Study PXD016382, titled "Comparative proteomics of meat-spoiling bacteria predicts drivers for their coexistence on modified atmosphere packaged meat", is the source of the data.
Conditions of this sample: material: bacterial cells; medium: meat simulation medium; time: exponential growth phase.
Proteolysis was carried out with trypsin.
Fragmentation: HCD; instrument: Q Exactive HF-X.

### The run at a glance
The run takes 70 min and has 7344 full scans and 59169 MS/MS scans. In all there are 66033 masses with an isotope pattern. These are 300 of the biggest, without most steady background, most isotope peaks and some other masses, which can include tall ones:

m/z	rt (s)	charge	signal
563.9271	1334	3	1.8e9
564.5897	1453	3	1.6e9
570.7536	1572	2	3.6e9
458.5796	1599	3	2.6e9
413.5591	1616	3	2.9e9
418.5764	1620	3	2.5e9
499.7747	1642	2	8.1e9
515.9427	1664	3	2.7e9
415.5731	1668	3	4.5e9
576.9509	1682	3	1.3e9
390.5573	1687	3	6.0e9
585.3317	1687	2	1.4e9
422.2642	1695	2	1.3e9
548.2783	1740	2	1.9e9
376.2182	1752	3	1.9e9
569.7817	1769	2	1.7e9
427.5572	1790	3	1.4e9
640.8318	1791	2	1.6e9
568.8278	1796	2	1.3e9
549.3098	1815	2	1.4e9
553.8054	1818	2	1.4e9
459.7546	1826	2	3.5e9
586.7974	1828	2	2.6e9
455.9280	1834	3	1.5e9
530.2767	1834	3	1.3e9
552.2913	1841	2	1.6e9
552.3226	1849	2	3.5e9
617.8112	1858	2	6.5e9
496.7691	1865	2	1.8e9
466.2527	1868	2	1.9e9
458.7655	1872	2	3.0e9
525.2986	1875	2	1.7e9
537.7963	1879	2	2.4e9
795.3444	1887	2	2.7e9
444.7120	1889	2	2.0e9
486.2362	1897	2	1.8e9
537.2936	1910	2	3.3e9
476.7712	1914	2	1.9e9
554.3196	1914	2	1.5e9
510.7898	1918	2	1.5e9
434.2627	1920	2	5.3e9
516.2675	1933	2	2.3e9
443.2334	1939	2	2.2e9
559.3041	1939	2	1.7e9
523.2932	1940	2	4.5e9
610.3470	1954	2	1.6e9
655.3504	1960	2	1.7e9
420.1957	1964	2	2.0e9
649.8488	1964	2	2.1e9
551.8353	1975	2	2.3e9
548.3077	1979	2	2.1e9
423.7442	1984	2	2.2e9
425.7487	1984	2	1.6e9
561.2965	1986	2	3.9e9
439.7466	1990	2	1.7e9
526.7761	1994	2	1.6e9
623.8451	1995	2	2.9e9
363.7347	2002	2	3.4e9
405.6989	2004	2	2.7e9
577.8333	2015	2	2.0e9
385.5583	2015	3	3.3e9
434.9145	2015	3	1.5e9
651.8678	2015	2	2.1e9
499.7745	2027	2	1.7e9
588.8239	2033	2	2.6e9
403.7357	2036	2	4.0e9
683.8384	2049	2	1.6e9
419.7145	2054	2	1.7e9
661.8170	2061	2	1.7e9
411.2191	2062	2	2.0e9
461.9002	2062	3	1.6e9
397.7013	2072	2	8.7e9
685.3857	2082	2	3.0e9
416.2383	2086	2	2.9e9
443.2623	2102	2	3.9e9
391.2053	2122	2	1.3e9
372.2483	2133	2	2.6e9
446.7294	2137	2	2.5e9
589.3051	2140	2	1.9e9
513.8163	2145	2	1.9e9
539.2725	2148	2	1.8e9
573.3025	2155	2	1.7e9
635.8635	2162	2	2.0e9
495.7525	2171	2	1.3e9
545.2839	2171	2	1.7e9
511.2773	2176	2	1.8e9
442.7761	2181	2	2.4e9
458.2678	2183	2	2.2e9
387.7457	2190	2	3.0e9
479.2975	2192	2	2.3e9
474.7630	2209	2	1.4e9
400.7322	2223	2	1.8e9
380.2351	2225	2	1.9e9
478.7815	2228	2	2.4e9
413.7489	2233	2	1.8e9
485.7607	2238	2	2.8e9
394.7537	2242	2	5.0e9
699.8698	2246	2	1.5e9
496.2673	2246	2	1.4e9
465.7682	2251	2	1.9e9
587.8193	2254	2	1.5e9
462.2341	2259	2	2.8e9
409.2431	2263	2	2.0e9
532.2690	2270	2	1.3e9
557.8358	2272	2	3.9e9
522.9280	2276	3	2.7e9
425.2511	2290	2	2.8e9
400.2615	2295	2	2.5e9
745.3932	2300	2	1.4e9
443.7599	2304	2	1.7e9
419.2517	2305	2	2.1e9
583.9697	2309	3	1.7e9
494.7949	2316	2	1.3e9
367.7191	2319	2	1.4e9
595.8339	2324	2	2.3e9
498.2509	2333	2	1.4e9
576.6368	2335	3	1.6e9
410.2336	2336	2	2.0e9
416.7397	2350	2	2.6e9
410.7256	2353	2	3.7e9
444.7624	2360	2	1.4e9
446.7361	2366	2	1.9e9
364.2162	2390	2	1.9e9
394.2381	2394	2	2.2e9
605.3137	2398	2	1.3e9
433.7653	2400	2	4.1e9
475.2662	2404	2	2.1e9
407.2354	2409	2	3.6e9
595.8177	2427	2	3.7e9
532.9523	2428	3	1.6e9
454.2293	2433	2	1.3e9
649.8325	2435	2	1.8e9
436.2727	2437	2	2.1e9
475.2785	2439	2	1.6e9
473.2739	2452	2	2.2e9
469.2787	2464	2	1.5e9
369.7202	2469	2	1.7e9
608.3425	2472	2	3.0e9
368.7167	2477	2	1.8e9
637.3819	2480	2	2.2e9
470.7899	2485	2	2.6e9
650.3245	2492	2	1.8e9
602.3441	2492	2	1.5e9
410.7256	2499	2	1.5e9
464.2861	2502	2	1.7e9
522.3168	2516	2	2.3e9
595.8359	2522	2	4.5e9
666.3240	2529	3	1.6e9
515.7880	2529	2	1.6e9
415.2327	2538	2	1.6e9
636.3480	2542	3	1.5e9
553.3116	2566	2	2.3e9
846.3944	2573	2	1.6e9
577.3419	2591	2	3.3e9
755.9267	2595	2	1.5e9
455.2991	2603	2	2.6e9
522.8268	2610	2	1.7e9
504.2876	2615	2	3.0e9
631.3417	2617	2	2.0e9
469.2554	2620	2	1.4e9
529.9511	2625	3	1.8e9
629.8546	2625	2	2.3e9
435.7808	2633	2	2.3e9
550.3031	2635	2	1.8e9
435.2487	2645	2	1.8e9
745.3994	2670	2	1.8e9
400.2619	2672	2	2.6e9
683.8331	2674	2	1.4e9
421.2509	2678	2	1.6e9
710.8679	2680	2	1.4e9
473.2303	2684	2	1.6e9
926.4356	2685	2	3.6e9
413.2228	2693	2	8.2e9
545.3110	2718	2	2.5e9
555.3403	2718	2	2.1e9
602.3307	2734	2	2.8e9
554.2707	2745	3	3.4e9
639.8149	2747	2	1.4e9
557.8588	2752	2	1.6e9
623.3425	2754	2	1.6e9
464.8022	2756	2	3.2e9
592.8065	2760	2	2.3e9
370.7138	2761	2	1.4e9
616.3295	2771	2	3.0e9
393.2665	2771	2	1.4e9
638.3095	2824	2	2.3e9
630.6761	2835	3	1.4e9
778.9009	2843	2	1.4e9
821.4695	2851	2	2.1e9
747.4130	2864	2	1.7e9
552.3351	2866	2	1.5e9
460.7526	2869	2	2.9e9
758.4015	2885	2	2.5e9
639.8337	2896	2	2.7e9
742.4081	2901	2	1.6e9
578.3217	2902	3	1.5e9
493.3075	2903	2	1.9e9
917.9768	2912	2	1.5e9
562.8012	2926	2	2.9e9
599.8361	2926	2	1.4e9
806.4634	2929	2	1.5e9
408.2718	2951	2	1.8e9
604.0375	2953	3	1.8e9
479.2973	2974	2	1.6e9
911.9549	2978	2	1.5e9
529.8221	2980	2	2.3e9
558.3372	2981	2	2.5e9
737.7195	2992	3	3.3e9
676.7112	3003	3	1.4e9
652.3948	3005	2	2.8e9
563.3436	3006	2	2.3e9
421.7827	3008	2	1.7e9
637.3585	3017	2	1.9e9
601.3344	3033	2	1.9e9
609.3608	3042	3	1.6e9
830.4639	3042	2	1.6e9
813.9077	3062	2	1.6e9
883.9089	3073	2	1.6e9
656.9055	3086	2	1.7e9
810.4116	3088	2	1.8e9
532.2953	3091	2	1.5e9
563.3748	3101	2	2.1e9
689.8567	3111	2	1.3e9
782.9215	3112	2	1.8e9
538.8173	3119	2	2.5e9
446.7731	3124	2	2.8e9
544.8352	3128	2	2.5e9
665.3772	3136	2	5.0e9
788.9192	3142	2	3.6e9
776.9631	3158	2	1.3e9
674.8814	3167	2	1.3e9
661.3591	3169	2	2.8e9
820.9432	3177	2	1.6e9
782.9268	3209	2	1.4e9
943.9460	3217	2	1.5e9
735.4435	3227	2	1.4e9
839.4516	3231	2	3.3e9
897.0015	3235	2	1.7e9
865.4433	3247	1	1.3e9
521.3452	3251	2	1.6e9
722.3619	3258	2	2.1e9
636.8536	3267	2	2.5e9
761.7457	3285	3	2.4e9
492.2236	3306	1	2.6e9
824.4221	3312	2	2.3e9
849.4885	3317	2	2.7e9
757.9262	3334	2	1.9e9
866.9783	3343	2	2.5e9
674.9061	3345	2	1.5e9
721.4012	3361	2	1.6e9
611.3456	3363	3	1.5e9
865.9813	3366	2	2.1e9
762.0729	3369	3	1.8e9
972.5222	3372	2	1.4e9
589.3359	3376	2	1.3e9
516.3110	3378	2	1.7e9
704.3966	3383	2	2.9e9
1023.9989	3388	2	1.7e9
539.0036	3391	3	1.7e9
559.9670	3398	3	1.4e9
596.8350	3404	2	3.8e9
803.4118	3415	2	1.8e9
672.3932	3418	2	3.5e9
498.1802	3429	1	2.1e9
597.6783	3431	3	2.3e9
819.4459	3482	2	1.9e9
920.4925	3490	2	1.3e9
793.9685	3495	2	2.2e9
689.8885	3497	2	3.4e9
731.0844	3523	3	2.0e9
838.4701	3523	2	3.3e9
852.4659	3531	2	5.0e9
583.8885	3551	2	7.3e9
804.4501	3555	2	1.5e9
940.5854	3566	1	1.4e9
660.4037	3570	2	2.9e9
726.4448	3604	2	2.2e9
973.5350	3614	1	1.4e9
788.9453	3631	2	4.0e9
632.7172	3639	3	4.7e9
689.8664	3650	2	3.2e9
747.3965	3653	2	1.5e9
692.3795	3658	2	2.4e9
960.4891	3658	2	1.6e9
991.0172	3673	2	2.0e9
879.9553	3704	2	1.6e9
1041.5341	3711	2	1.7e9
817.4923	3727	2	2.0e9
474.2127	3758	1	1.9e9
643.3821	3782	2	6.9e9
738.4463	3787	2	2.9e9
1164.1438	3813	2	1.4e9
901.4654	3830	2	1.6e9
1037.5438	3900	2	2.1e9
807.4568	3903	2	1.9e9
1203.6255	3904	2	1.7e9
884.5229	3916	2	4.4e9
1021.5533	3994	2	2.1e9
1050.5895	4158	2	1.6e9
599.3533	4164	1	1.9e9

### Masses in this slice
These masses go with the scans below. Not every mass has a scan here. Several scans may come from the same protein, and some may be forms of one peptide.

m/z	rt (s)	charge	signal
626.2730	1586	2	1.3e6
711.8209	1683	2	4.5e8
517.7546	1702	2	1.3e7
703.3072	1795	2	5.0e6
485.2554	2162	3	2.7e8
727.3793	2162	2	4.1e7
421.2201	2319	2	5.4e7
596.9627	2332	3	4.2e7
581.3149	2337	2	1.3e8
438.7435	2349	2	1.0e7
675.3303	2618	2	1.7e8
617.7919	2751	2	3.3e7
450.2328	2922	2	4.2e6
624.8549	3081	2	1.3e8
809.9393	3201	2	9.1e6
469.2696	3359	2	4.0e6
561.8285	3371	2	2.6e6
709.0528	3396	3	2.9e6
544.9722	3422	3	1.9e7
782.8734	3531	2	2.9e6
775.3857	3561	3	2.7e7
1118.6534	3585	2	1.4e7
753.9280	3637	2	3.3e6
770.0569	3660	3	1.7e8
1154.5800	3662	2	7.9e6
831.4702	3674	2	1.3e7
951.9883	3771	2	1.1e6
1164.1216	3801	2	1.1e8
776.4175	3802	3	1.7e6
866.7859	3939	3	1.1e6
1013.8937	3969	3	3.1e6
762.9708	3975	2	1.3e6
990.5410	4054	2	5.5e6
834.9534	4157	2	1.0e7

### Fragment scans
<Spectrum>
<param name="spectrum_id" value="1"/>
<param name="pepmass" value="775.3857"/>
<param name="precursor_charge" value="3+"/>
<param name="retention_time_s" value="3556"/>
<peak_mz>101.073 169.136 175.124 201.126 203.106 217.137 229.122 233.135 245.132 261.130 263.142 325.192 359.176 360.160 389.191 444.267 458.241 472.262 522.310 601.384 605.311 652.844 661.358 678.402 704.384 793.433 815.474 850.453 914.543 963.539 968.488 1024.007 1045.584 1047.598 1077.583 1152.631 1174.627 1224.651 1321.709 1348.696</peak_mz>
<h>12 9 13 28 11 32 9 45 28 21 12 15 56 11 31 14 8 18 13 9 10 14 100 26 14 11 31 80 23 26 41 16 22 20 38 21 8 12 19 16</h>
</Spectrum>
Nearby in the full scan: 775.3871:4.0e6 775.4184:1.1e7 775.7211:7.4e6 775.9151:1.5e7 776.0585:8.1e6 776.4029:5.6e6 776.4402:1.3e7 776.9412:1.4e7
Ranked matches:
1) M[+15.9949]IQPFDFYNPTHIVFGPER, probability 90%
From: NADH-dependent alcohol dehydrogenase (CNY62_00410, A0A1D2LK50)
Peak annotations: 175.124 y1, 458.241 y4, 605.311 y5, 704.384 y6, 1152.631 y10, 968.488 y16 2+, 261.130 b2, 389.191 b3, 1024.007 y17-NH3 2+, 325.192 b3-CH4SO, 233.135 a2, 360.160 int PFD, 101.073 imm Q

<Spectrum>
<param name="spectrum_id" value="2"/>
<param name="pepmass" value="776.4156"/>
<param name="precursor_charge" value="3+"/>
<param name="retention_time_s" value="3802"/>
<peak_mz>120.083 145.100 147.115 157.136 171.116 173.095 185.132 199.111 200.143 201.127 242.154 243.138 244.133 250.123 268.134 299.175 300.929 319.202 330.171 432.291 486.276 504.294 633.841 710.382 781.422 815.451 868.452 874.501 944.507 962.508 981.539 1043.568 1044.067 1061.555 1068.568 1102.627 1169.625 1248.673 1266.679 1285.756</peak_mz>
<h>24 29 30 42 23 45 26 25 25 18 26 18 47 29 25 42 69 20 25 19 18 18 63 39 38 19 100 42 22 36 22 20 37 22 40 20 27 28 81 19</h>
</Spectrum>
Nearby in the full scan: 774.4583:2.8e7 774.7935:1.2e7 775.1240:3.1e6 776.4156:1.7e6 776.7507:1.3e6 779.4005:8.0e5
Ranked matches:
1) TAAFLESLEVPTSLSAYDLTAK, probability 99%
From: NADH-dependent alcohol dehydrogenase (CNY62_00410, A0A1D2LK50)
Peak annotations: 147.115 y1, 319.202 y3, 432.291 y4, 710.382 y6, 781.422 y7, 868.452 y8, 981.539 y9, 1068.568 y10, 1169.625 y11, 1266.679 y12, 633.841 y12 2+, 173.095 b2, 244.133 b3, 504.294 b5, 962.508 b9, 1061.555 b10, 200.143 y2-H2O, 201.127 y2-NH3, 1248.673 y12-H2O, 486.276 b5-H2O, 815.451 b8-H2O, 1043.568 b10-H2O, 145.100 a2, 171.116 int PT-CO, 199.111 int PT, 243.138 int LE, 330.171 int LES, 120.083 imm F

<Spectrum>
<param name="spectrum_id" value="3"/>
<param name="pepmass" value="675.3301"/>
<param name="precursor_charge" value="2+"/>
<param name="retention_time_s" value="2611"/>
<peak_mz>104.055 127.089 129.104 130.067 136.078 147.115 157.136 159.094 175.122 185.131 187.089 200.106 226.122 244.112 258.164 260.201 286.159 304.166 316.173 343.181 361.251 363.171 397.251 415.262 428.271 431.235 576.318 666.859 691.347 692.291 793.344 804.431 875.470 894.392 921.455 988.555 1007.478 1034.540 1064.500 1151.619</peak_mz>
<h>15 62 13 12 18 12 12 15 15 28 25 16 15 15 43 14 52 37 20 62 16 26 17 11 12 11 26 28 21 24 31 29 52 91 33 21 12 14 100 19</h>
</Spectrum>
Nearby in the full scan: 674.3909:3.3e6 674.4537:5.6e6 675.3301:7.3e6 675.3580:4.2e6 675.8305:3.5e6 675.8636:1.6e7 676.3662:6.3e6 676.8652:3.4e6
Ranked matches:
1) VWGITTGTDDER, probability 99%
From: NADH-dependent alcohol dehydrogenase (CNY62_00410, A0A1D2LK50)
Peak annotations: 175.122 y1, 304.166 y2, 692.291 y6, 793.344 y7, 894.392 y8, 1007.478 y9, 1064.500 y10, 286.159 b2, 343.181 b3, 258.164 a2, 244.112 int WG, 159.094 imm W

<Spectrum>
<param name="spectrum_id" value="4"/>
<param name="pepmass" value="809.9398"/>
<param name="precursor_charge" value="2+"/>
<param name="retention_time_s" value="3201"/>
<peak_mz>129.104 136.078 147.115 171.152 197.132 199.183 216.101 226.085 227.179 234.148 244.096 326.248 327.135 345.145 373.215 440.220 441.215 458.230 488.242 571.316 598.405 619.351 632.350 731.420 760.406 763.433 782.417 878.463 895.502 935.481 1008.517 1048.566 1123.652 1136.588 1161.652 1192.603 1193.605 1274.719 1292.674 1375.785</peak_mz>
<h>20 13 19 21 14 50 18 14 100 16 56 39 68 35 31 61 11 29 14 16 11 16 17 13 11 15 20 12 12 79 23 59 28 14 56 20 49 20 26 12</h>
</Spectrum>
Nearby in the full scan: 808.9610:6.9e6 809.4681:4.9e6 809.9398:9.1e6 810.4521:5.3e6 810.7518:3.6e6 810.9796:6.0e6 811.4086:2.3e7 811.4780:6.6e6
Ranked matches:
1) NETIIIGDSLTSDIK, probability 99%
From: Noncanonical pyrimidine nucleotidase, YjjG family (pynN, A0A1D2L2L1)
Peak annotations: 147.115 y1, 763.433 y7, 878.463 y8, 935.481 y9, 1048.566 y10, 1161.652 y11, 1375.785 y13, 244.096 b2, 345.145 b3, 458.230 b4, 571.316 b5, 129.104 y1-H2O, 373.215 y7-H2O 2+, 226.085 b2-H2O, 327.135 b3-H2O, 440.220 b4-H2O, 216.101 a2, 199.183 int II-CO, 227.179 int II
Looks chimeric with: KFDAAVVANADNTSELYSQAVSK, charge 3, m/z 810.08; its peaks: 234.148 y2, 619.351 y6, 632.350 b6, 731.420 b7, 782.417 y7, 895.502 y8

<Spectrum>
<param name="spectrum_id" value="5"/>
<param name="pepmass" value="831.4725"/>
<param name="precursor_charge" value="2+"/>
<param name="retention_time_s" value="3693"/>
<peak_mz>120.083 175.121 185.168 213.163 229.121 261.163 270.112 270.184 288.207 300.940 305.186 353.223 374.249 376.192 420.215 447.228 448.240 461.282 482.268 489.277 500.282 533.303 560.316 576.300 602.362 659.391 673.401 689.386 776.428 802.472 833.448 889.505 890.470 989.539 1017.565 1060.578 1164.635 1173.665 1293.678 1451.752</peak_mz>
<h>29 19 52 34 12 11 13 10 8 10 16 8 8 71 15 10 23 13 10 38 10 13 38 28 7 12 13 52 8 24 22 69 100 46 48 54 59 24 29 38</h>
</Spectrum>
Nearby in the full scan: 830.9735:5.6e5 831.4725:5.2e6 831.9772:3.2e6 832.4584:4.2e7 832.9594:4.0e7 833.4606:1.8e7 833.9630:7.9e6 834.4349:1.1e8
Ranked matches:
1) IDFLLAVGGGSVIDGTK, probability 99%
From: NADH-dependent alcohol dehydrogenase (CNY62_00410, A0A1D2LK50)
Peak annotations: 305.186 y3, 420.215 y4, 533.303 y5, 776.428 y8, 833.448 y9, 890.470 y10, 989.539 y11, 1060.578 y12, 1173.665 y13, 229.121 b2, 376.192 b3, 489.277 b4, 602.362 b5, 673.401 b6, 461.282 a4, 261.163 int FL, 374.249 int FLL, 120.083 imm F
Looks chimeric with: VLGTEFQSILQC[+57.0215]IR, charge 2, m/z 832.46; its peaks: 175.121 y1, 213.163 b2, 270.184 b3, 288.207 y2, 448.240 y3, 500.282 b5, 576.300 y4, 689.386 y5, 802.472 y6, 889.505 y7, 1017.565 y8, 1164.635 y9, 1293.678 y10, 1451.752 y12

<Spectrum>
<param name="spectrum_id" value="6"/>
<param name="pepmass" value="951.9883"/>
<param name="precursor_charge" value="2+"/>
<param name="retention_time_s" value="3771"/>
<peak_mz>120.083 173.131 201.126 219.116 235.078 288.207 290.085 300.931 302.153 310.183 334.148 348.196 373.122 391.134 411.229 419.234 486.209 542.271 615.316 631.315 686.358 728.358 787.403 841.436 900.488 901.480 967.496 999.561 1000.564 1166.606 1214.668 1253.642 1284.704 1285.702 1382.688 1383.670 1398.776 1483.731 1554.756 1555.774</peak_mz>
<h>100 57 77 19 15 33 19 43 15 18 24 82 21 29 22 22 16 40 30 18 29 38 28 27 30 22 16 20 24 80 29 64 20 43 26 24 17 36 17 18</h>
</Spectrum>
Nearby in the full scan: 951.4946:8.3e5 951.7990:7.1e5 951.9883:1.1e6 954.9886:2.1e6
Ranked matches:
1) SLFATESPDILWMTYK via the M+1 peak, probability 99%
From: Phosphoribosylaminoimidazole-succinocarboxamide synthase (purC, A0A1D2K8F7)
Peak annotations: 310.183 y2, 411.229 y3, 542.271 y4, 728.358 y5, 841.436 y6, 1166.606 y9, 1253.642 y10, 1382.688 y11, 1483.731 y12, 201.126 b2, 348.196 b3, 419.234 b4, 631.315 b6-H2O, 173.131 a2, 219.116 int FA, 120.083 imm F

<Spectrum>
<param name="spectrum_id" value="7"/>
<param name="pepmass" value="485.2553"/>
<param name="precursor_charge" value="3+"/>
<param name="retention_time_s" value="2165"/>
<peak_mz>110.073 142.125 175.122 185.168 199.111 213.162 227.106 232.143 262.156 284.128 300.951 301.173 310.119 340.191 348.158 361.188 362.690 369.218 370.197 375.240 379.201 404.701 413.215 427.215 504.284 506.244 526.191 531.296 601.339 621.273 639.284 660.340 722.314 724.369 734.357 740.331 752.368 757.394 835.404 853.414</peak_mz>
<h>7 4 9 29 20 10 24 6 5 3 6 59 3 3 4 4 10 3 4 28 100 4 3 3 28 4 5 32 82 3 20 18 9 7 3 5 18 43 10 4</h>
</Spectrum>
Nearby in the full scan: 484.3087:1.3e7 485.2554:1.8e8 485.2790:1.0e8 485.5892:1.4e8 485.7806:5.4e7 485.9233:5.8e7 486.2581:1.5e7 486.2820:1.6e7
Ranked matches:
1) LSEHGDLTPEISR, probability 99%
From: NADH-dependent alcohol dehydrogenase (CNY62_00410, A0A1D2LK50)
Peak annotations: 175.122 y1, 262.156 y2, 375.240 y3, 504.284 y4, 601.339 y5, 301.173 y5 2+, 639.284 b6, 752.368 b7, 853.414 b8, 427.215 b8 2+, 506.244 b5-H2O, 621.273 b6-H2O, 734.357 b7-H2O, 835.404 b8-H2O, 724.369 a7, 199.111 int TP, 227.106 int PE, 310.119 int HGD, 340.191 int PEI, 110.073 imm H

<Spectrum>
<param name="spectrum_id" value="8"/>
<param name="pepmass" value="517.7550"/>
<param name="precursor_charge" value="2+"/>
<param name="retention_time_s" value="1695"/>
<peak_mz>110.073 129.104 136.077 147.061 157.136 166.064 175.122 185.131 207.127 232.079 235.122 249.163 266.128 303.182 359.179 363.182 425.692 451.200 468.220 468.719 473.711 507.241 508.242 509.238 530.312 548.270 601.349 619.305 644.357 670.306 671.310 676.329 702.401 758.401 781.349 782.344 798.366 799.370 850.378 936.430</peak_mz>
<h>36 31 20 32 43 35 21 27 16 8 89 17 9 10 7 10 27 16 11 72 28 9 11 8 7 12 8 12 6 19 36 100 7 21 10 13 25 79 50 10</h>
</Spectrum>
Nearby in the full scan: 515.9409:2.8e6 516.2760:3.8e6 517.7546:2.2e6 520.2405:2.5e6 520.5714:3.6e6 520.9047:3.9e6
Ranked matches:
1) DDTTALNGAR via the M+1 peak, probability 80%
2) another sequence or form, probability 20%
From: Phosphoribosylaminoimidazole-succinocarboxamide synthase (purC, A0A1D2K8F7), if the peptide is right
Peak annotations: 175.122 y1, 303.182 y3, 530.312 y5, 601.349 y6, 702.401 y7

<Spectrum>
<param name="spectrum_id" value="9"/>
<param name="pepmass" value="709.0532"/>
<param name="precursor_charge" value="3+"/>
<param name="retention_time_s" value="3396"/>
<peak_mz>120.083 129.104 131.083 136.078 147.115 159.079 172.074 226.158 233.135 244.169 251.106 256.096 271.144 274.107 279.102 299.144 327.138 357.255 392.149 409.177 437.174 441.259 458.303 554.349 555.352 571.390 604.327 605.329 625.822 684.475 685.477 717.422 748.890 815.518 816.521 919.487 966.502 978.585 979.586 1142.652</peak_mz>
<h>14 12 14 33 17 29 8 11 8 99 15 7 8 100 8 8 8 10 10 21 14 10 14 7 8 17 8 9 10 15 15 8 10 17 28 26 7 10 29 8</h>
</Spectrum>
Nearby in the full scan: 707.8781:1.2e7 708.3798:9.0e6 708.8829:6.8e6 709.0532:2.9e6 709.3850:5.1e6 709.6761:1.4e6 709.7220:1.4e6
Ranked matches:
1) NGVQTHLLETLSDTEQLVK, probability 90%
From: Phosphoribosylaminoimidazole-succinocarboxamide synthase (purC, A0A1D2K8F7)
Peak annotations: 147.115 y1, 244.169 y4 2+, 717.422 y6, 919.487 y8, 172.074 b2, 271.144 b3, 129.104 y1-H2O

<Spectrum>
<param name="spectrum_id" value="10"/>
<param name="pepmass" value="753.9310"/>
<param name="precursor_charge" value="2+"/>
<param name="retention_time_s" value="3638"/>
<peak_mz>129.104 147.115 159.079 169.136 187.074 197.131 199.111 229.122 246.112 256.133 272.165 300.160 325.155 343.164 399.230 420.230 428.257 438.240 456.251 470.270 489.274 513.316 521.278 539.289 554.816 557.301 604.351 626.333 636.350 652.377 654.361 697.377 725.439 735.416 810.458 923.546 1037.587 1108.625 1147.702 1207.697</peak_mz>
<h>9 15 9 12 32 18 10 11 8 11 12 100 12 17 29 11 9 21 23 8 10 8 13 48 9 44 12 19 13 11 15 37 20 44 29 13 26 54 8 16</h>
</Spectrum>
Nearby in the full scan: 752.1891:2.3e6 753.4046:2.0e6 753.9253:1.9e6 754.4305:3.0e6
Ranked matches:
1) DALVANLIAHDQVK, probability 99%
From: NADH-dependent alcohol dehydrogenase (CNY62_00410, A0A1D2LK50)
Peak annotations: 147.115 y1, 489.274 y4, 626.333 y5, 697.377 y6, 810.458 y7, 923.546 y8, 1037.587 y9, 1108.625 y10, 554.816 y10 2+, 1207.697 y11, 604.351 y11 2+, 187.074 b2, 300.160 b3, 399.230 b4, 470.270 b5, 129.104 y1-H2O, 652.377 y12-NH3 2+, 159.079 a2, 272.165 a3, 343.164 int DQV

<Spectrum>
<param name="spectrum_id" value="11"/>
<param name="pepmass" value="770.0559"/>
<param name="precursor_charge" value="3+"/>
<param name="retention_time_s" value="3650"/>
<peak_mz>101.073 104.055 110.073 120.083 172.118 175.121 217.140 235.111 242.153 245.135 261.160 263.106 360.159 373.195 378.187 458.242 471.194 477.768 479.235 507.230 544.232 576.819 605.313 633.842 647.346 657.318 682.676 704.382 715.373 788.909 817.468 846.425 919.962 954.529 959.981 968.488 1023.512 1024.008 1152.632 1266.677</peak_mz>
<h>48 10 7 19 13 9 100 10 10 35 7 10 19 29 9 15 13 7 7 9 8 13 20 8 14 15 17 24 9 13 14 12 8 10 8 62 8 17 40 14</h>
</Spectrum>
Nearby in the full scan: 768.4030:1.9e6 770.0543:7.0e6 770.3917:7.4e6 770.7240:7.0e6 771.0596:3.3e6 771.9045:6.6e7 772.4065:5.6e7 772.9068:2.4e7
Against scan 1, this peptide measures about 15.99 Da lighter. Shared peaks include scan 1's y1, y4, y5, y6, y10 and y16 2+. Moved by the same mass: that scan's b2 to 245.135, b3 to 373.195.
Ranked matches:
1) MIQPFDFYNPTHIVFGPER, probability 99%
From: NADH-dependent alcohol dehydrogenase (CNY62_00410, A0A1D2LK50)
Peak annotations: 175.121 y1, 458.242 y4, 605.313 y5, 704.382 y6, 817.468 y7, 954.529 y8, 477.768 y8 2+, 1152.632 y10, 576.819 y10 2+, 1266.677 y11, 633.842 y11 2+, 715.373 y12 2+, 788.909 y13 2+, 846.425 y14 2+, 919.962 y15 2+, 968.488 y16 2+, 245.135 b2, 373.195 b3, 959.981 y16-NH3 2+, 1023.512 y17-H2O 2+, 1024.008 y17-NH3 2+, 217.140 a2, 235.111 int FD-CO, 242.153 int IQ, 263.106 int FD, 360.159 int PFD, 507.230 int PFDF, 101.073 imm Q, 104.055 imm M, 110.073 imm H, 120.083 imm F

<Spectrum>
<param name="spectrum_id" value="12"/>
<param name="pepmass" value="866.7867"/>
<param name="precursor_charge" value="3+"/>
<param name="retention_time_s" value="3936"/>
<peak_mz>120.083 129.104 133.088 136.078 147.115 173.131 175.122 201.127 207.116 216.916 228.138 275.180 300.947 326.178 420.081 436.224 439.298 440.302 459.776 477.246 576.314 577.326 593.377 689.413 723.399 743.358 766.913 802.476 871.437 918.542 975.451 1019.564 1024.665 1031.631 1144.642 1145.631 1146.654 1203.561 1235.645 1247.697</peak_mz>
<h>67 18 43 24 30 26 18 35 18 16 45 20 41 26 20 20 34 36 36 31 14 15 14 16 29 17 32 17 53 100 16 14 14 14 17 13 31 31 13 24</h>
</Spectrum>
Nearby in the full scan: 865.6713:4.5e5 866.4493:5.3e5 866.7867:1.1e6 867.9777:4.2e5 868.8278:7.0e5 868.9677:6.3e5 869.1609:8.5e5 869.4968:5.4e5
Ranked matches:
1) SRLPEC[+57.0215]MTLDFTDLPEVLYAVK via the M+1 peak, probability 90%
From: ADP-dependent (S)-NAD(P)H-hydrate dehydratase (nnrD, A0A1D2K4H4)
Peak annotations: 147.115 y1, 593.377 y5, 918.542 y8, 459.776 y8 2+, 1031.631 y9, 1146.654 y10, 1247.697 y11, 743.358 b6, 975.451 b8, 1203.561 b10, 129.104 y1-H2O, 326.178 int DLP, 120.083 imm F, 136.078 imm Y

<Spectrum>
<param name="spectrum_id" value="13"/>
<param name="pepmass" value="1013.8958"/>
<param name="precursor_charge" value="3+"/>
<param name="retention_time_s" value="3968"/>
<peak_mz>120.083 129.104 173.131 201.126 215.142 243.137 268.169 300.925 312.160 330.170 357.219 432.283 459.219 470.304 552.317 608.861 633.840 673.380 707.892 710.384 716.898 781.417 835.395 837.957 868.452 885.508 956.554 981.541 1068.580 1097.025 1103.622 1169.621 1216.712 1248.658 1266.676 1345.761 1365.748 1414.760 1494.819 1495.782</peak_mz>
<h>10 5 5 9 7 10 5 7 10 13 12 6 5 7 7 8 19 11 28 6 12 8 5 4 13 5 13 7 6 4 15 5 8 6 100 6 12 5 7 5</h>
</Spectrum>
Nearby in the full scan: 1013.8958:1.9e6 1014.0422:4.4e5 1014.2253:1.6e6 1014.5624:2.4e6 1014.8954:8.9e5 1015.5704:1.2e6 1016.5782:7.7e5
Relative to scan 2, the neutral mass is about 712.44 Da heavier. Shared peaks include scan 2's y6, y7, y8, y9, y10, y11, y12 and y12 2+. Shifted by that mass: that scan's b3 to 956.554 (b10 here), b5 to 1216.712 (b12 here).
Ranked matches:
1) ITAAIDKTAAFLESLEVPTSLSAYDLTAK, probability 99%
From: NADH-dependent alcohol dehydrogenase (CNY62_00410, A0A1D2LK50)
Peak annotations: 432.283 y4, 710.384 y6, 781.417 y7, 868.452 y8, 981.541 y9, 1068.580 y10, 1169.621 y11, 1266.676 y12, 633.840 y12 2+, 1365.748 y13, 215.142 b2, 357.219 b4, 470.304 b5, 885.508 b9, 956.554 b10, 1103.622 b11, 552.317 b11 2+, 1216.712 b12, 608.861 b12 2+, 1345.761 b13, 673.380 b13 2+, 716.898 b14 2+, 837.957 b16 2+, 129.104 y1-H2O, 201.126 y2-NH3, 1248.658 y12-H2O, 268.169 b3-H2O, 707.892 b14-H2O 2+, 243.137 int LE, 312.160 int LES-H2O, 330.170 int LES, 120.083 imm F

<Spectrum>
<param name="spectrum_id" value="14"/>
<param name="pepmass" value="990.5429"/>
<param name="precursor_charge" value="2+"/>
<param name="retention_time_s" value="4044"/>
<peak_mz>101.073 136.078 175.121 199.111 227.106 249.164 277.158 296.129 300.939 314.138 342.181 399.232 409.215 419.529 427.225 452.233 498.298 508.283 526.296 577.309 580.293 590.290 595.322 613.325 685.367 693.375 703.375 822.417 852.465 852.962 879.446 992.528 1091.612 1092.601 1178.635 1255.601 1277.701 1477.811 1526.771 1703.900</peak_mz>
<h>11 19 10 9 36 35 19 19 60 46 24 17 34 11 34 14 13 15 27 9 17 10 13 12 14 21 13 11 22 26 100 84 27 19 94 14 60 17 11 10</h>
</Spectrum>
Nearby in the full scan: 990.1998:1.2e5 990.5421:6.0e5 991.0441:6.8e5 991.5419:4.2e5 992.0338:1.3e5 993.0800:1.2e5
Ranked matches:
1) YLPESIVSVIGEIQNYR, probability 99%
From: 3'-5' exoribonuclease YhaM (yhaM, A0A1D2JT56)
Peak annotations: 175.121 y1, 452.233 y3, 580.293 y4, 693.375 y5, 822.417 y6, 879.446 y7, 992.528 y8, 1091.612 y9, 1178.635 y10, 1277.701 y11, 1477.811 y13, 1703.900 y15, 852.465 y15 2+, 277.158 b2, 590.290 b5, 703.375 b6, 685.367 b6-H2O, 249.164 a2, 199.111 int PE-CO, 227.106 int PE, 296.129 int PES-H2O, 314.138 int PES, 399.232 int VIGE, 427.225 int LPES, 526.296 int PESIV, 613.325 int PESIVS, 101.073 imm Q, 136.078 imm Y, 852.962 y15 2+ 13C

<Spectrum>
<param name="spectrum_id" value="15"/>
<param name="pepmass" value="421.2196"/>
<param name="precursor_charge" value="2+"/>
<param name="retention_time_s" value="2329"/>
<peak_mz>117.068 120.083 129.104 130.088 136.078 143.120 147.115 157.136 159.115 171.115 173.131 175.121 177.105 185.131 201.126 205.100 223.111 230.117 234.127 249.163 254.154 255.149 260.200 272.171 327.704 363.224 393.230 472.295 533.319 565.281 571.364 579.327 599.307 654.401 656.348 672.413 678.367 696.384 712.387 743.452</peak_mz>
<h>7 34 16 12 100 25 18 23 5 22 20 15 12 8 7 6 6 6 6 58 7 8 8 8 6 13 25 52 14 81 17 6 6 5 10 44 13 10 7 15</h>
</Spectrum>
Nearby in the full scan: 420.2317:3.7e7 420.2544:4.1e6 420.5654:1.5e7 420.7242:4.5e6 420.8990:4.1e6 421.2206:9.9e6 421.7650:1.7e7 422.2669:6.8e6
Ranked matches:
1) YIGDFAR, probability 90%
From: Ribulose-phosphate 3-epimerase (rpe, A0A1D2LDR8)
Peak annotations: 175.121 y1, 393.230 y3, 565.281 y5, 678.367 y6, 249.163 a2, 120.083 imm F, 136.078 imm Y

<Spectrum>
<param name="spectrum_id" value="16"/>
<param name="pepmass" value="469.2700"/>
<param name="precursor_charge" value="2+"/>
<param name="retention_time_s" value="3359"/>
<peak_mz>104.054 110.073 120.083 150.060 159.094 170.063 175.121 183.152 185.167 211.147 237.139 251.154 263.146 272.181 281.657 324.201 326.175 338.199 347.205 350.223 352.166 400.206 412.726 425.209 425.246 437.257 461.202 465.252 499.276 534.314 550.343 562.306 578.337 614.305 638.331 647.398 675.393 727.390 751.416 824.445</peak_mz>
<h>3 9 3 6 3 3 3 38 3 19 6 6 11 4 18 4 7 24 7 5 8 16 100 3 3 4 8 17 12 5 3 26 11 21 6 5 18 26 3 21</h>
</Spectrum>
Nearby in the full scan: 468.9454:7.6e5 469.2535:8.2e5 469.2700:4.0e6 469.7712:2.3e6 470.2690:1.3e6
Ranked matches:
1) LPLDVHLM, probability 99%
From: Ribulose-phosphate 3-epimerase (rpe, A0A1D2LDR8)
Peak annotations: 150.060 y1, 263.146 y2, 400.206 y3, 499.276 y4, 614.305 y5, 727.390 y6, 824.445 y7, 412.726 y7 2+, 211.147 b2, 675.393 b6, 338.199 b6 2+, 183.152 a2, 647.398 a6, 237.139 int VH, 251.154 int HL, 326.175 int PLD, 350.223 int VHL, 352.166 int DVH, 425.246 int PLDV, 465.252 int LDVH, 562.306 int PLDVH, 104.054 imm M, 110.073 imm H

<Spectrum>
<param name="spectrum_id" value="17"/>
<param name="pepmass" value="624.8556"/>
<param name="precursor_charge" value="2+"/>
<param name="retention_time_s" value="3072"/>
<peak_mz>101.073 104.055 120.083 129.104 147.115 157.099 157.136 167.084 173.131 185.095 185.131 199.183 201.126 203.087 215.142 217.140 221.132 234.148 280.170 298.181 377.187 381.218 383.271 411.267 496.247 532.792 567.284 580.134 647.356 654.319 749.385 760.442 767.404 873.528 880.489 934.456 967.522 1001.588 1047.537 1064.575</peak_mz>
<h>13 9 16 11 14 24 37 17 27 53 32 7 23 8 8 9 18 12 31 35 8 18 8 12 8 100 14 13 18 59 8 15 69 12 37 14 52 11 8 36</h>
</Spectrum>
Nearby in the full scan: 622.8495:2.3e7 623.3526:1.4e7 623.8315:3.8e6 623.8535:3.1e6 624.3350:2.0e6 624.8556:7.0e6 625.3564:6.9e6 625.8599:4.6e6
Ranked matches:
1) IAPSILSADFSK, probability 99%
From: Ribulose-phosphate 3-epimerase (rpe, A0A1D2LDR8)
Peak annotations: 147.115 y1, 234.148 y2, 381.218 y3, 496.247 y4, 567.284 y5, 654.319 y6, 767.404 y7, 880.489 y8, 967.522 y9, 1064.575 y10, 532.792 y10 2+, 185.131 b2, 129.104 y1-H2O, 157.136 a2, 157.099 int PS-CO, 167.084 int PS-H2O, 173.131 int SI-CO, 185.095 int PS, 201.126 int SI, 280.170 int PSI-H2O, 298.181 int PSI, 411.267 int PSIL, 120.083 imm F
Looks chimeric with: TFQLLTQVSGR, charge 2, m/z 625.36; its peaks: 377.187 b3, 647.356 y6, 760.442 y7, 873.528 y8, 1001.588 y9

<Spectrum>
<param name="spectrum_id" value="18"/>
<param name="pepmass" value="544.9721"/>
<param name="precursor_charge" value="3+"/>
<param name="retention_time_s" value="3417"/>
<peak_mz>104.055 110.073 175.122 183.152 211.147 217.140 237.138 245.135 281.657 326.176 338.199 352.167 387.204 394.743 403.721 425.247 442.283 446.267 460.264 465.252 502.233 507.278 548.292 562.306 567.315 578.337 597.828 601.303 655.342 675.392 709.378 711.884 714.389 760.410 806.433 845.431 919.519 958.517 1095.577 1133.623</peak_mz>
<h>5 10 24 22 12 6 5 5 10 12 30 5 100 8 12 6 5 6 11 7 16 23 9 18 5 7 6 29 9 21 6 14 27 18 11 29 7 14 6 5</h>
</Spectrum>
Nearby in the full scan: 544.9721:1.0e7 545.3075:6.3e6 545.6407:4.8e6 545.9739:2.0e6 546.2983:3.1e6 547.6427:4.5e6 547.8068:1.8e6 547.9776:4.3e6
Against scan 16, this peptide measures about 695.37 Da heavier. Shared peaks include scan 16's b2, b6 and b6 2+. Moved by the same mass, divided by the ion's charge: that scan's y1 to 845.431 (y7 here), y2 to 958.517 (y8 here), y3 to 1095.577 (y9 here), y7 2+ to 760.410 (y13 2+ here).
Ranked matches:
1) LPLDVHLMIVDPDR, probability 99%
From: Ribulose-phosphate 3-epimerase (rpe, A0A1D2LDR8)
Peak annotations: 175.122 y1, 387.204 y3, 502.233 y4, 601.303 y5, 714.389 y6, 845.431 y7, 958.517 y8, 1095.577 y9, 548.292 y9 2+, 597.828 y10 2+, 655.342 y11 2+, 711.884 y12 2+, 760.410 y13 2+, 507.278 y13 3+, 211.147 b2, 675.392 b6, 338.199 b6 2+, 394.743 b7 2+, 919.519 b8, 460.264 b8 2+, 183.152 a2, 217.140 int LM-CO, 237.138 int VH, 245.135 int LM, 326.176 int PLD, 352.167 int DVH, 425.247 int PLDV, 465.252 int LDVH, 562.306 int PLDVH, 104.055 imm M, 110.073 imm H

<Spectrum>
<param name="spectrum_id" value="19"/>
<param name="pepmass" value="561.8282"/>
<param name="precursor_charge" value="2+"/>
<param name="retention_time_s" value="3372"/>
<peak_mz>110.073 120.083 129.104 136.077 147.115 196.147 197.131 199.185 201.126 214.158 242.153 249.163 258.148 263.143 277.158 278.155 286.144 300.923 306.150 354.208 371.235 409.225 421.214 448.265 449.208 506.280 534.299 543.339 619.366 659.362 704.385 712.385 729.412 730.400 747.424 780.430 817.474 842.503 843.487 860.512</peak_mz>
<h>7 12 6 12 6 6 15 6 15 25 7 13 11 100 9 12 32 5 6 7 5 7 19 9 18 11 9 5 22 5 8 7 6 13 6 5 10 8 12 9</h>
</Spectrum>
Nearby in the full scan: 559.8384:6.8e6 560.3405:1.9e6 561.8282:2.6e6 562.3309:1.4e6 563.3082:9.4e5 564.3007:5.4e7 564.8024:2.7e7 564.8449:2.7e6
Ranked matches:
1) QLPIHSALPF, probability 80%
2) another sequence or form, probability 20%
From: NADH-dependent alcohol dehydrogenase (CNY62_00410, A0A1D2LK50), if the peptide is right
Peak annotations: 263.143 y2, 534.299 y5, 242.153 b2, 747.424 b7, 860.512 b8, 659.362 b6-NH3, 729.412 b7-H2O, 730.400 b7-NH3, 842.503 b8-H2O, 843.487 b8-NH3, 214.158 a2, 409.225 int IHSA, 506.280 int PIHSA, 619.366 int PIHSAL, 110.073 imm H, 120.083 imm F

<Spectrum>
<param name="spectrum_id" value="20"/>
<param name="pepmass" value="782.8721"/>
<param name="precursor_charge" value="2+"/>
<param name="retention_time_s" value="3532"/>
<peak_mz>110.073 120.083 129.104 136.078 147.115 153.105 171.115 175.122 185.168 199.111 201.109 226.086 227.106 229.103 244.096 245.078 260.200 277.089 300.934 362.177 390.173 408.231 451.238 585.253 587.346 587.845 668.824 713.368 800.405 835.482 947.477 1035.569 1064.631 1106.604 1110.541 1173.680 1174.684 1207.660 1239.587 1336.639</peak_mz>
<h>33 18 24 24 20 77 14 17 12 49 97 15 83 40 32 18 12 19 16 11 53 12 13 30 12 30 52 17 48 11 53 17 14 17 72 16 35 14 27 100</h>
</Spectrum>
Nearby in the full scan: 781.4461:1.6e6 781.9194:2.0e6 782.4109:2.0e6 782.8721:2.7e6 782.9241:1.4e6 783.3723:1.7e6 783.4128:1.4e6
Ranked matches:
1) PMPEYFSYVFER, probability 99%
From: Noncanonical pyrimidine nucleotidase, YjjG family (pynN, A0A1D2L2L1)
Peak annotations: 175.122 y1, 451.238 y3, 713.368 y5, 800.405 y6, 947.477 y7, 1110.541 y8, 1239.587 y9, 1336.639 y10, 668.824 y10 2+, 229.103 b2, 201.109 a2, 199.111 int PE-CO, 227.106 int PE, 390.173 int PEY, 120.083 imm F, 136.078 imm Y

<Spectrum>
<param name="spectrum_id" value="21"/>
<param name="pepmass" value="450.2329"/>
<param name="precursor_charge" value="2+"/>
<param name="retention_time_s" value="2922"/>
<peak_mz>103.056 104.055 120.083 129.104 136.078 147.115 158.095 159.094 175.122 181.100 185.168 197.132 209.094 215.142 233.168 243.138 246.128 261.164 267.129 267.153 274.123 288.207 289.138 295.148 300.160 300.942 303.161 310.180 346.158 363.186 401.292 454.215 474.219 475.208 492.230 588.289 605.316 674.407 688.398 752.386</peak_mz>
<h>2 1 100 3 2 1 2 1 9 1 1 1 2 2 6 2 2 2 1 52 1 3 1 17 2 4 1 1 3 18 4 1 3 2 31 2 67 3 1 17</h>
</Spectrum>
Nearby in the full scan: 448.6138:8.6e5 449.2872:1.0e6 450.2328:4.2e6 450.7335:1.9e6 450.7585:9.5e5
Ranked matches:
1) FFIEGMR, probability 99%
From: Phosphatidylglycerol--prolipoprotein diacylglyceryl transferase (lgt, A0A2X0QNQ8)
Peak annotations: 175.122 y1, 363.186 y3, 492.230 y4, 605.316 y5, 303.161 y5 2+, 752.386 y6, 295.148 b2, 158.095 y1-NH3, 289.138 y2-NH3, 346.158 y3-NH3, 474.219 y4-H2O, 475.208 y4-NH3, 588.289 y5-NH3, 267.153 a2, 215.142 int IE-CO, 233.168 int FI-CO, 243.138 int IE, 261.164 int FI, 300.160 int IEG, 104.055 imm M, 120.083 imm F

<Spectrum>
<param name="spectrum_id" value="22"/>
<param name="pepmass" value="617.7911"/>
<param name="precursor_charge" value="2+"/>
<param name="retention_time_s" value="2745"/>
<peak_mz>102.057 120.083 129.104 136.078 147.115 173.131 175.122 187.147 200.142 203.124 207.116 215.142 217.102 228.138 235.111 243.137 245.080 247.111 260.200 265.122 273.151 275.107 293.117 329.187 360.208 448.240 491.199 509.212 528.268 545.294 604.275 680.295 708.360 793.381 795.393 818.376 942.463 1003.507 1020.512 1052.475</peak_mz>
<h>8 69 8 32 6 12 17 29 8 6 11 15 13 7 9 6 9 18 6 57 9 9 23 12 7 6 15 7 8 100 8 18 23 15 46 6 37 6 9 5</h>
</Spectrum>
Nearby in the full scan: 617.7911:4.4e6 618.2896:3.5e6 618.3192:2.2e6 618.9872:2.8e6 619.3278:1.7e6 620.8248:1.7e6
Ranked matches:
1) EYFSYPAAMR, probability 99%
From: 3'-5' exoribonuclease YhaM (yhaM, A0A1D2JT56)
Peak annotations: 175.122 y1, 448.240 y4, 545.294 y5, 273.151 y5 2+, 708.360 y6, 795.393 y7, 942.463 y8, 293.117 b2, 528.268 y5-NH3, 275.107 b2-H2O, 509.212 b4-H2O, 102.057 a1, 265.122 a2, 207.116 int FS-CO, 217.102 int FS-H2O, 235.111 int FS, 120.083 imm F, 136.078 imm Y

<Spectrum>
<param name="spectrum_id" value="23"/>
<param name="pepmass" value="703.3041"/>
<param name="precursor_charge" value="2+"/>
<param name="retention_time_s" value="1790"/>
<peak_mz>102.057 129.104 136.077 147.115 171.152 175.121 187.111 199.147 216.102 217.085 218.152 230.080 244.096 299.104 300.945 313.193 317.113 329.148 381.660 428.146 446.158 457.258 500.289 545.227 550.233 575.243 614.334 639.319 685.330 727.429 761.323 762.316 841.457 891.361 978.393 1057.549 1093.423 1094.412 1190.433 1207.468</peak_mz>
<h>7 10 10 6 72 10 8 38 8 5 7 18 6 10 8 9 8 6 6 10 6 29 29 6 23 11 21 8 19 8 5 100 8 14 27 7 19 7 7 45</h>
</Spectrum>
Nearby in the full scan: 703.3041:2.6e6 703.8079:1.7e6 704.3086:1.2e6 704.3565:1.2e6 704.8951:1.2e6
Ranked matches:
1) VVNDSEPDYN[-17.0265]DR, probability 70%
2) another sequence or form, probability 30%
From: NADH-dependent alcohol dehydrogenase (CNY62_00410, A0A1D2LK50), if the peptide is right
Peak annotations: 175.121 y1, 550.233 y4, 762.316 y6, 381.660 y6 2+, 891.361 y7, 978.393 y8, 1093.423 y9, 1207.468 y10, 199.147 b2, 313.193 b3, 1190.433 y10-NH3, 171.152 a2, 217.085 int SE, 230.080 int ND, 299.104 int NDS-H2O, 317.113 int NDS, 329.148 int VND, 446.158 int NDSE, 102.057 imm E, 136.077 imm Y

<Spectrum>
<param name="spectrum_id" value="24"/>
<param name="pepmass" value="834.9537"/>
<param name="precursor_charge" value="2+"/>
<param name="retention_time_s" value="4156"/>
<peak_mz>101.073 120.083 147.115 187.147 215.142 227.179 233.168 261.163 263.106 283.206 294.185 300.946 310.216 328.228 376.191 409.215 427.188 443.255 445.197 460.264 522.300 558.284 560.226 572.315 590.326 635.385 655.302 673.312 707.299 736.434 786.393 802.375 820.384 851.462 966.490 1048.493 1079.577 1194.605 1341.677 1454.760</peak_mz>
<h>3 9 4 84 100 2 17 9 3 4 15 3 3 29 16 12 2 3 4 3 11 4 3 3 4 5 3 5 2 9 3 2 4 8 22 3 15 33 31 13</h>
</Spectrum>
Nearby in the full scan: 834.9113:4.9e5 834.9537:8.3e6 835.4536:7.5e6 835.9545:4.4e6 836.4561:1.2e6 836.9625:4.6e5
Ranked matches:
1) TLLFDIDDTLLDFK, probability 99%
From: Noncanonical pyrimidine nucleotidase, YjjG family (pynN, A0A1D2L2L1)
Peak annotations: 147.115 y1, 294.185 y2, 409.215 y3, 522.300 y4, 635.385 y5, 736.434 y6, 851.462 y7, 966.490 y8, 1079.577 y9, 1194.605 y10, 1341.677 y11, 1454.760 y12, 215.142 b2, 328.228 b3, 590.326 b5, 310.216 b3-H2O, 572.315 b5-H2O, 187.147 a2, 227.179 int LL, 233.168 int LF-CO, 261.163 int LF, 263.106 int FD, 376.191 int LFD, 443.255 int DTLL, 445.197 int IDDT, 120.083 imm F

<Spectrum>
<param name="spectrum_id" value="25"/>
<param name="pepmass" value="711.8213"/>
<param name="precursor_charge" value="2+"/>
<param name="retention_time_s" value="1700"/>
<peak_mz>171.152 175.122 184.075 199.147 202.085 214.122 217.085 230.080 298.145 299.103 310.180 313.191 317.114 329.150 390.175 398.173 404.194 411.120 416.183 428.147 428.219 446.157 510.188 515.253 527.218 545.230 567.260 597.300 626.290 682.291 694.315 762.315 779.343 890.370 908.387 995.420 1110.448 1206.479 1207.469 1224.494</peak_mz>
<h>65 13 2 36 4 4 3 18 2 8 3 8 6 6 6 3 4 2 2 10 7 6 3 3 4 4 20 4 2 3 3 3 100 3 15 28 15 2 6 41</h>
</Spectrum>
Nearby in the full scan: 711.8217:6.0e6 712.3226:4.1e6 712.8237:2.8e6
Ranked matches:
1) VVNDSEPDYNDR, probability 99%
From: NADH-dependent alcohol dehydrogenase (CNY62_00410, A0A1D2LK50)
Peak annotations: 175.122 y1, 404.194 y3, 567.260 y4, 682.291 y5, 779.343 y6, 390.175 y6 2+, 908.387 y7, 995.420 y8, 1110.448 y9, 1224.494 y10, 199.147 b2, 313.191 b3, 428.219 b4, 515.253 b5, 762.315 y6-NH3, 890.370 y7-H2O, 1206.479 y10-H2O, 1207.469 y10-NH3, 626.290 b6-H2O, 171.152 a2, 202.085 int ND-CO, 214.122 int VN, 217.085 int SE, 230.080 int ND, 299.103 int NDS-H2O, 317.114 int NDS, 329.150 int VND, 416.183 int VNDS, 446.157 int NDSE

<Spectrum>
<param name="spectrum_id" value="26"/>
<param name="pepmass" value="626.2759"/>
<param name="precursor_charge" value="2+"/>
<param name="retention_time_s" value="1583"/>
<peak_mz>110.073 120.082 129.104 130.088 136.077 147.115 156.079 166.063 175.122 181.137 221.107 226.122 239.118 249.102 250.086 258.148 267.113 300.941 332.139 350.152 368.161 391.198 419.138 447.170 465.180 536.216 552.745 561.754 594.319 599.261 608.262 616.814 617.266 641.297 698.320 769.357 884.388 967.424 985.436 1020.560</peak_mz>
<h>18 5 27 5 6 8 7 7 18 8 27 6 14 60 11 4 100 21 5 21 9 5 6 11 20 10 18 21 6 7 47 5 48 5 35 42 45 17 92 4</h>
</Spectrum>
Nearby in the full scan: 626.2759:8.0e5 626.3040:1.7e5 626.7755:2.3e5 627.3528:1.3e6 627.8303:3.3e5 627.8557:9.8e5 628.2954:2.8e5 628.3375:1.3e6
Ranked matches:
1) EHTDAGSYSER, probability 99%
From: 3'-5' exoribonuclease YhaM (yhaM, A0A1D2JT56)
Peak annotations: 175.122 y1, 391.198 y3, 641.297 y5, 698.320 y6, 769.357 y7, 884.388 y8, 985.436 y9, 561.754 y10 2+, 267.113 b2, 368.161 b3, 967.424 y9-H2O, 552.745 y10-H2O 2+, 249.102 b2-H2O, 350.152 b3-H2O, 465.180 b4-H2O, 536.216 b5-H2O, 239.118 a2, 617.266 precursor-H2O 2+, 110.073 imm H, 136.077 imm Y

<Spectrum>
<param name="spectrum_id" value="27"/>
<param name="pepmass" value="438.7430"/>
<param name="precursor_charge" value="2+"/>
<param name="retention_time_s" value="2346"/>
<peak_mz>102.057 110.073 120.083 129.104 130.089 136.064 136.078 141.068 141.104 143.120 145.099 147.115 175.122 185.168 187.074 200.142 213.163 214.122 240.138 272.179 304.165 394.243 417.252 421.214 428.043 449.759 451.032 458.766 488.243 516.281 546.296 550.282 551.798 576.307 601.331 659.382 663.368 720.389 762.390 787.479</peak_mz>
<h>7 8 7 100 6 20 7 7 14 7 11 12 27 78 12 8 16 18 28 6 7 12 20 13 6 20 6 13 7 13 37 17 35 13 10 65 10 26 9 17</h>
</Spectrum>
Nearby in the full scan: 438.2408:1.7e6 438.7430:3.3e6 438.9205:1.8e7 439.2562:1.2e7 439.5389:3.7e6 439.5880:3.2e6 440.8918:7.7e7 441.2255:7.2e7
Ranked matches:
1) LWDVNTK via the M+1 peak, probability 60%
2) another sequence or form, probability 40%
From: Phosphoribosylaminoimidazole-succinocarboxamide synthase (purC, A0A1D2K8F7), if the peptide is right
Peak annotations: 147.115 y1, 576.307 y5, 762.390 y6, 130.089 y1-NH3, 272.179 a2

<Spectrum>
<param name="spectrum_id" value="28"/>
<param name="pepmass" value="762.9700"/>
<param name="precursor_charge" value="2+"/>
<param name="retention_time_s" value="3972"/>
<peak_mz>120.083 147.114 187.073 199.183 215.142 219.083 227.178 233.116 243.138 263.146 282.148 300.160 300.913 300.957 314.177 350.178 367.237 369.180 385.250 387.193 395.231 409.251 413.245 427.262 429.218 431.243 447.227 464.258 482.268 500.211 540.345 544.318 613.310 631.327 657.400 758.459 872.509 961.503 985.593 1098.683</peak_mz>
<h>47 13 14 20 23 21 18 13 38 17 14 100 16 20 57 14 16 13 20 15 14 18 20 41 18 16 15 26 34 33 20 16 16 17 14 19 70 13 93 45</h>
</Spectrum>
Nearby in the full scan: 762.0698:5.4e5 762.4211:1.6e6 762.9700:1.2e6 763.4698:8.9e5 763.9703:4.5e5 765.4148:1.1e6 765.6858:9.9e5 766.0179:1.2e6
Ranked matches:
1) ELALIINTLLQQR, probability 99%
From: Phosphoribosylaminoimidazole-succinocarboxamide synthase (purC, A0A1D2K8F7)
Peak annotations: 431.243 y3, 544.318 y4, 758.459 y6, 872.509 y7, 985.593 y8, 1098.683 y9, 243.138 b2, 314.177 b3, 427.262 b4, 540.345 b5, 409.251 b4-H2O, 215.142 a2, 199.183 int LI-CO, 227.178 int LI

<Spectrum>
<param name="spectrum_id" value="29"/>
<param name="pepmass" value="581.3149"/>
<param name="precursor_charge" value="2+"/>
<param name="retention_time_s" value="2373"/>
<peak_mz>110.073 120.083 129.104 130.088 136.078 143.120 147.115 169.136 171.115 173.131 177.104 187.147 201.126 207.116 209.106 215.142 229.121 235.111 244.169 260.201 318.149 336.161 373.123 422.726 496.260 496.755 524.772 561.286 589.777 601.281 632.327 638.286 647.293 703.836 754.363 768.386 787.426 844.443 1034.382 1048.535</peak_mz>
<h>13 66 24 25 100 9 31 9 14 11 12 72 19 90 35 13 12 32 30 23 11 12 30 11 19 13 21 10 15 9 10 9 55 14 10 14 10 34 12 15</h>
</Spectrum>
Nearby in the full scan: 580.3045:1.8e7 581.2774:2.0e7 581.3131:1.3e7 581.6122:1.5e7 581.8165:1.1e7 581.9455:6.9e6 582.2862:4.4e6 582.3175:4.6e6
Ranked matches:
1) LGFGSAHTFPK, probability 99%
From: NADH-dependent alcohol dehydrogenase (CNY62_00410, A0A1D2LK50)
Peak annotations: 147.115 y1, 244.169 y2, 787.426 y7, 844.443 y8, 422.726 y8 2+, 496.260 y9 2+, 1048.535 y10, 524.772 y10 2+, 171.115 b2, 129.104 y1-H2O, 130.088 y1-NH3, 143.120 a2, 110.073 imm H, 120.083 imm F

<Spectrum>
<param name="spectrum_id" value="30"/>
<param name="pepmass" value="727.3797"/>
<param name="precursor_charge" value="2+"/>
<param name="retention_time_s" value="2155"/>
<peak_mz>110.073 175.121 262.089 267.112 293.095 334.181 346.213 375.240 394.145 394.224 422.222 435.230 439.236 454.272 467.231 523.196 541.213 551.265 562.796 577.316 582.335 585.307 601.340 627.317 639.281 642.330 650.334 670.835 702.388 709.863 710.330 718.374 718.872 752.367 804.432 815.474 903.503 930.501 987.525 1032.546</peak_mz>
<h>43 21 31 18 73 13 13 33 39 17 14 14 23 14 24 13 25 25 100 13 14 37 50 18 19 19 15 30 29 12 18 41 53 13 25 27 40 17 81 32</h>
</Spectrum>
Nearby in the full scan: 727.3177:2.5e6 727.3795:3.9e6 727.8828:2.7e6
Same neutral mass as scan 7, at another charge and at about the same time. Shared peaks include scan 7's b6, b7, y1, y3 and y5.
Ranked matches:
1) LSEHGDLTPEISR, probability 99%
From: NADH-dependent alcohol dehydrogenase (CNY62_00410, A0A1D2LK50)
Peak annotations: 175.121 y1, 375.240 y3, 601.340 y5, 702.388 y6, 815.474 y7, 930.501 y8, 987.525 y9, 562.796 y10 2+, 627.317 y11 2+, 670.835 y12 2+, 467.231 b4, 639.281 b6, 752.367 b7, 439.236 a4, 718.374 precursor-H2O 2+, 267.112 int EH, 110.073 imm H, 718.872 precursor-H2O 2+ 13C

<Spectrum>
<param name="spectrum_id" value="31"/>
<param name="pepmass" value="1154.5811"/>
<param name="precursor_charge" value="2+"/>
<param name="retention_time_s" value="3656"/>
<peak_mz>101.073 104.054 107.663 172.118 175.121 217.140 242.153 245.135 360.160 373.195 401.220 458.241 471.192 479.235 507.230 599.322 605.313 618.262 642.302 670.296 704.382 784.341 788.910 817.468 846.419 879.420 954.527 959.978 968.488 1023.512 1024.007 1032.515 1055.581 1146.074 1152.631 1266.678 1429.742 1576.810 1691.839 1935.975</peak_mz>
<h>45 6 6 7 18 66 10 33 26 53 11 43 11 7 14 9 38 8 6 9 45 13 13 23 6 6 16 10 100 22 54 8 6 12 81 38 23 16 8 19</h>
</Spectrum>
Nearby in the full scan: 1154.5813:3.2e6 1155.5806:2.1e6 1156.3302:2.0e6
Same neutral mass as scan 11, in a different charge state and at about the same time. The peaks in common include scan 11's y6, y7, y8, y10, y11, y13 2+, y14 2+ and y16 2+.
Ranked matches:
1) MIQPFDFYNPTHIVFGPER, probability 99%
From: NADH-dependent alcohol dehydrogenase (CNY62_00410, A0A1D2LK50)
Peak annotations: 175.121 y1, 401.220 y3, 458.241 y4, 605.313 y5, 704.382 y6, 817.468 y7, 954.527 y8, 1055.581 y9, 1152.631 y10, 1266.678 y11, 1429.742 y12, 1576.810 y13, 788.910 y13 2+, 1691.839 y14, 846.419 y14 2+, 1935.975 y16, 968.488 y16 2+, 1032.515 y17 2+, 245.135 b2, 373.195 b3, 879.420 b7, 959.978 y16-NH3 2+, 1023.512 y17-H2O 2+, 1024.007 y17-NH3 2+, 217.140 a2, 1146.074 precursor-NH3 2+, 242.153 int IQ, 360.160 int PFD, 507.230 int PFDF, 670.296 int PFDFY, 784.341 int PFDFYN, 101.073 imm Q, 104.054 imm M

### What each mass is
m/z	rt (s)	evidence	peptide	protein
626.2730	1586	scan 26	EHTDAGSYSER	yhaM
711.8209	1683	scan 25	VVNDSEPDYNDR	NADH-dependent alcohol dehydrogenase (A0A1D2LK50)
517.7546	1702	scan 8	DDTTALNGAR via the M+1 peak (uncertain)	purC, if the peptide is right
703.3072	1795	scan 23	VVNDSEPDYN[-17.0265]DR (uncertain)	NADH-dependent alcohol dehydrogenase (A0A1D2LK50), if the peptide is right
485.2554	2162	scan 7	LSEHGDLTPEISR	NADH-dependent alcohol dehydrogenase (A0A1D2LK50)
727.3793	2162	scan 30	LSEHGDLTPEISR	NADH-dependent alcohol dehydrogenase (A0A1D2LK50)
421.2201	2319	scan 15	YIGDFAR	rpe
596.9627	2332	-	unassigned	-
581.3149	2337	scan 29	LGFGSAHTFPK	NADH-dependent alcohol dehydrogenase (A0A1D2LK50)
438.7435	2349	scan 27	LWDVNTK via the M+1 peak (uncertain)	purC, if the peptide is right
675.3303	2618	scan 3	VWGITTGTDDER	NADH-dependent alcohol dehydrogenase (A0A1D2LK50)
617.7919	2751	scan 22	EYFSYPAAMR	yhaM
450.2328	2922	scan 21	FFIEGMR	lgt
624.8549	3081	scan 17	IAPSILSADFSK	rpe
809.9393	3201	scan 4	NETIIIGDSLTSDIK	pynN
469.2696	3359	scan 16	LPLDVHLM	rpe
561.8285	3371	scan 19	QLPIHSALPF (uncertain)	NADH-dependent alcohol dehydrogenase (A0A1D2LK50), if the peptide is right
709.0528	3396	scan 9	NGVQTHLLETLSDTEQLVK	purC
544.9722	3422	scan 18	LPLDVHLMIVDPDR	rpe
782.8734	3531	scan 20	PMPEYFSYVFER	pynN
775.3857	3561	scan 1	M[+15.9949]IQPFDFYNPTHIVFGPER	NADH-dependent alcohol dehydrogenase (A0A1D2LK50)
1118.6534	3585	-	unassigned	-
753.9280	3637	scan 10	DALVANLIAHDQVK	NADH-dependent alcohol dehydrogenase (A0A1D2LK50)
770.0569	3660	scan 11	MIQPFDFYNPTHIVFGPER	NADH-dependent alcohol dehydrogenase (A0A1D2LK50)
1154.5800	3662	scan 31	MIQPFDFYNPTHIVFGPER	NADH-dependent alcohol dehydrogenase (A0A1D2LK50)
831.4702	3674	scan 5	IDFLLAVGGGSVIDGTK	NADH-dependent alcohol dehydrogenase (A0A1D2LK50)
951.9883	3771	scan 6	SLFATESPDILWMTYK via the M+1 peak	purC
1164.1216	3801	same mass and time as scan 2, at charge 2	TAAFLESLEVPTSLSAYDLTAK	NADH-dependent alcohol dehydrogenase (A0A1D2LK50)
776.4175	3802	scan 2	TAAFLESLEVPTSLSAYDLTAK	NADH-dependent alcohol dehydrogenase (A0A1D2LK50)
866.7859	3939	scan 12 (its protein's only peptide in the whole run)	SRLPEC[+57.0215]MTLDFTDLPEVLYAVK via the M+1 peak	nnrD (rests on one peptide)
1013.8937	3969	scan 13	ITAAIDKTAAFLESLEVPTSLSAYDLTAK	NADH-dependent alcohol dehydrogenase (A0A1D2LK50)
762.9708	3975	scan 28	ELALIINTLLQQR	purC
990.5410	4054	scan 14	YLPESIVSVIGEIQNYR	yhaM
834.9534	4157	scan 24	TLLFDIDDTLLDFK	pynN

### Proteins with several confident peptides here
- Scans 1, 2, 3, 5, 7, 10, 11, 13, 25, 29, 30 and 31: 9 peptides of NADH-dependent alcohol dehydrogenase (CNY62_00410, A0A1D2LK50). These scans cover residues 1-19, 87-103, 163-173, 233-244, 314-354 and 357-383 of its 390 residues. Scans 19 and 23 may belong here too.
- Scans 4, 20 and 24: 3 peptides of Noncanonical pyrimidine nucleotidase, YjjG family (pynN, A0A1D2L2L1). These scans cover residues 6-19, 156-167 and 174-188 of its 234 residues.
- Scans 6, 9 and 28: 3 peptides of Phosphoribosylaminoimidazole-succinocarboxamide synthase (purC, A0A1D2K8F7). These scans cover residues 14-29, 64-82 and 153-165 of its 240 residues. Scans 8 and 27 may belong here too.
- Scans 14, 22 and 26: 3 peptides of 3'-5' exoribonuclease YhaM (yhaM, A0A1D2JT56). These scans cover residues 61-77, 142-151 and 288-298 of its 317 residues.
- Scans 15, 16, 17 and 18: 4 peptides of Ribulose-phosphate 3-epimerase (rpe, A0A1D2LDR8). These scans cover residues 4-15 and 60-80 of its 217 residues.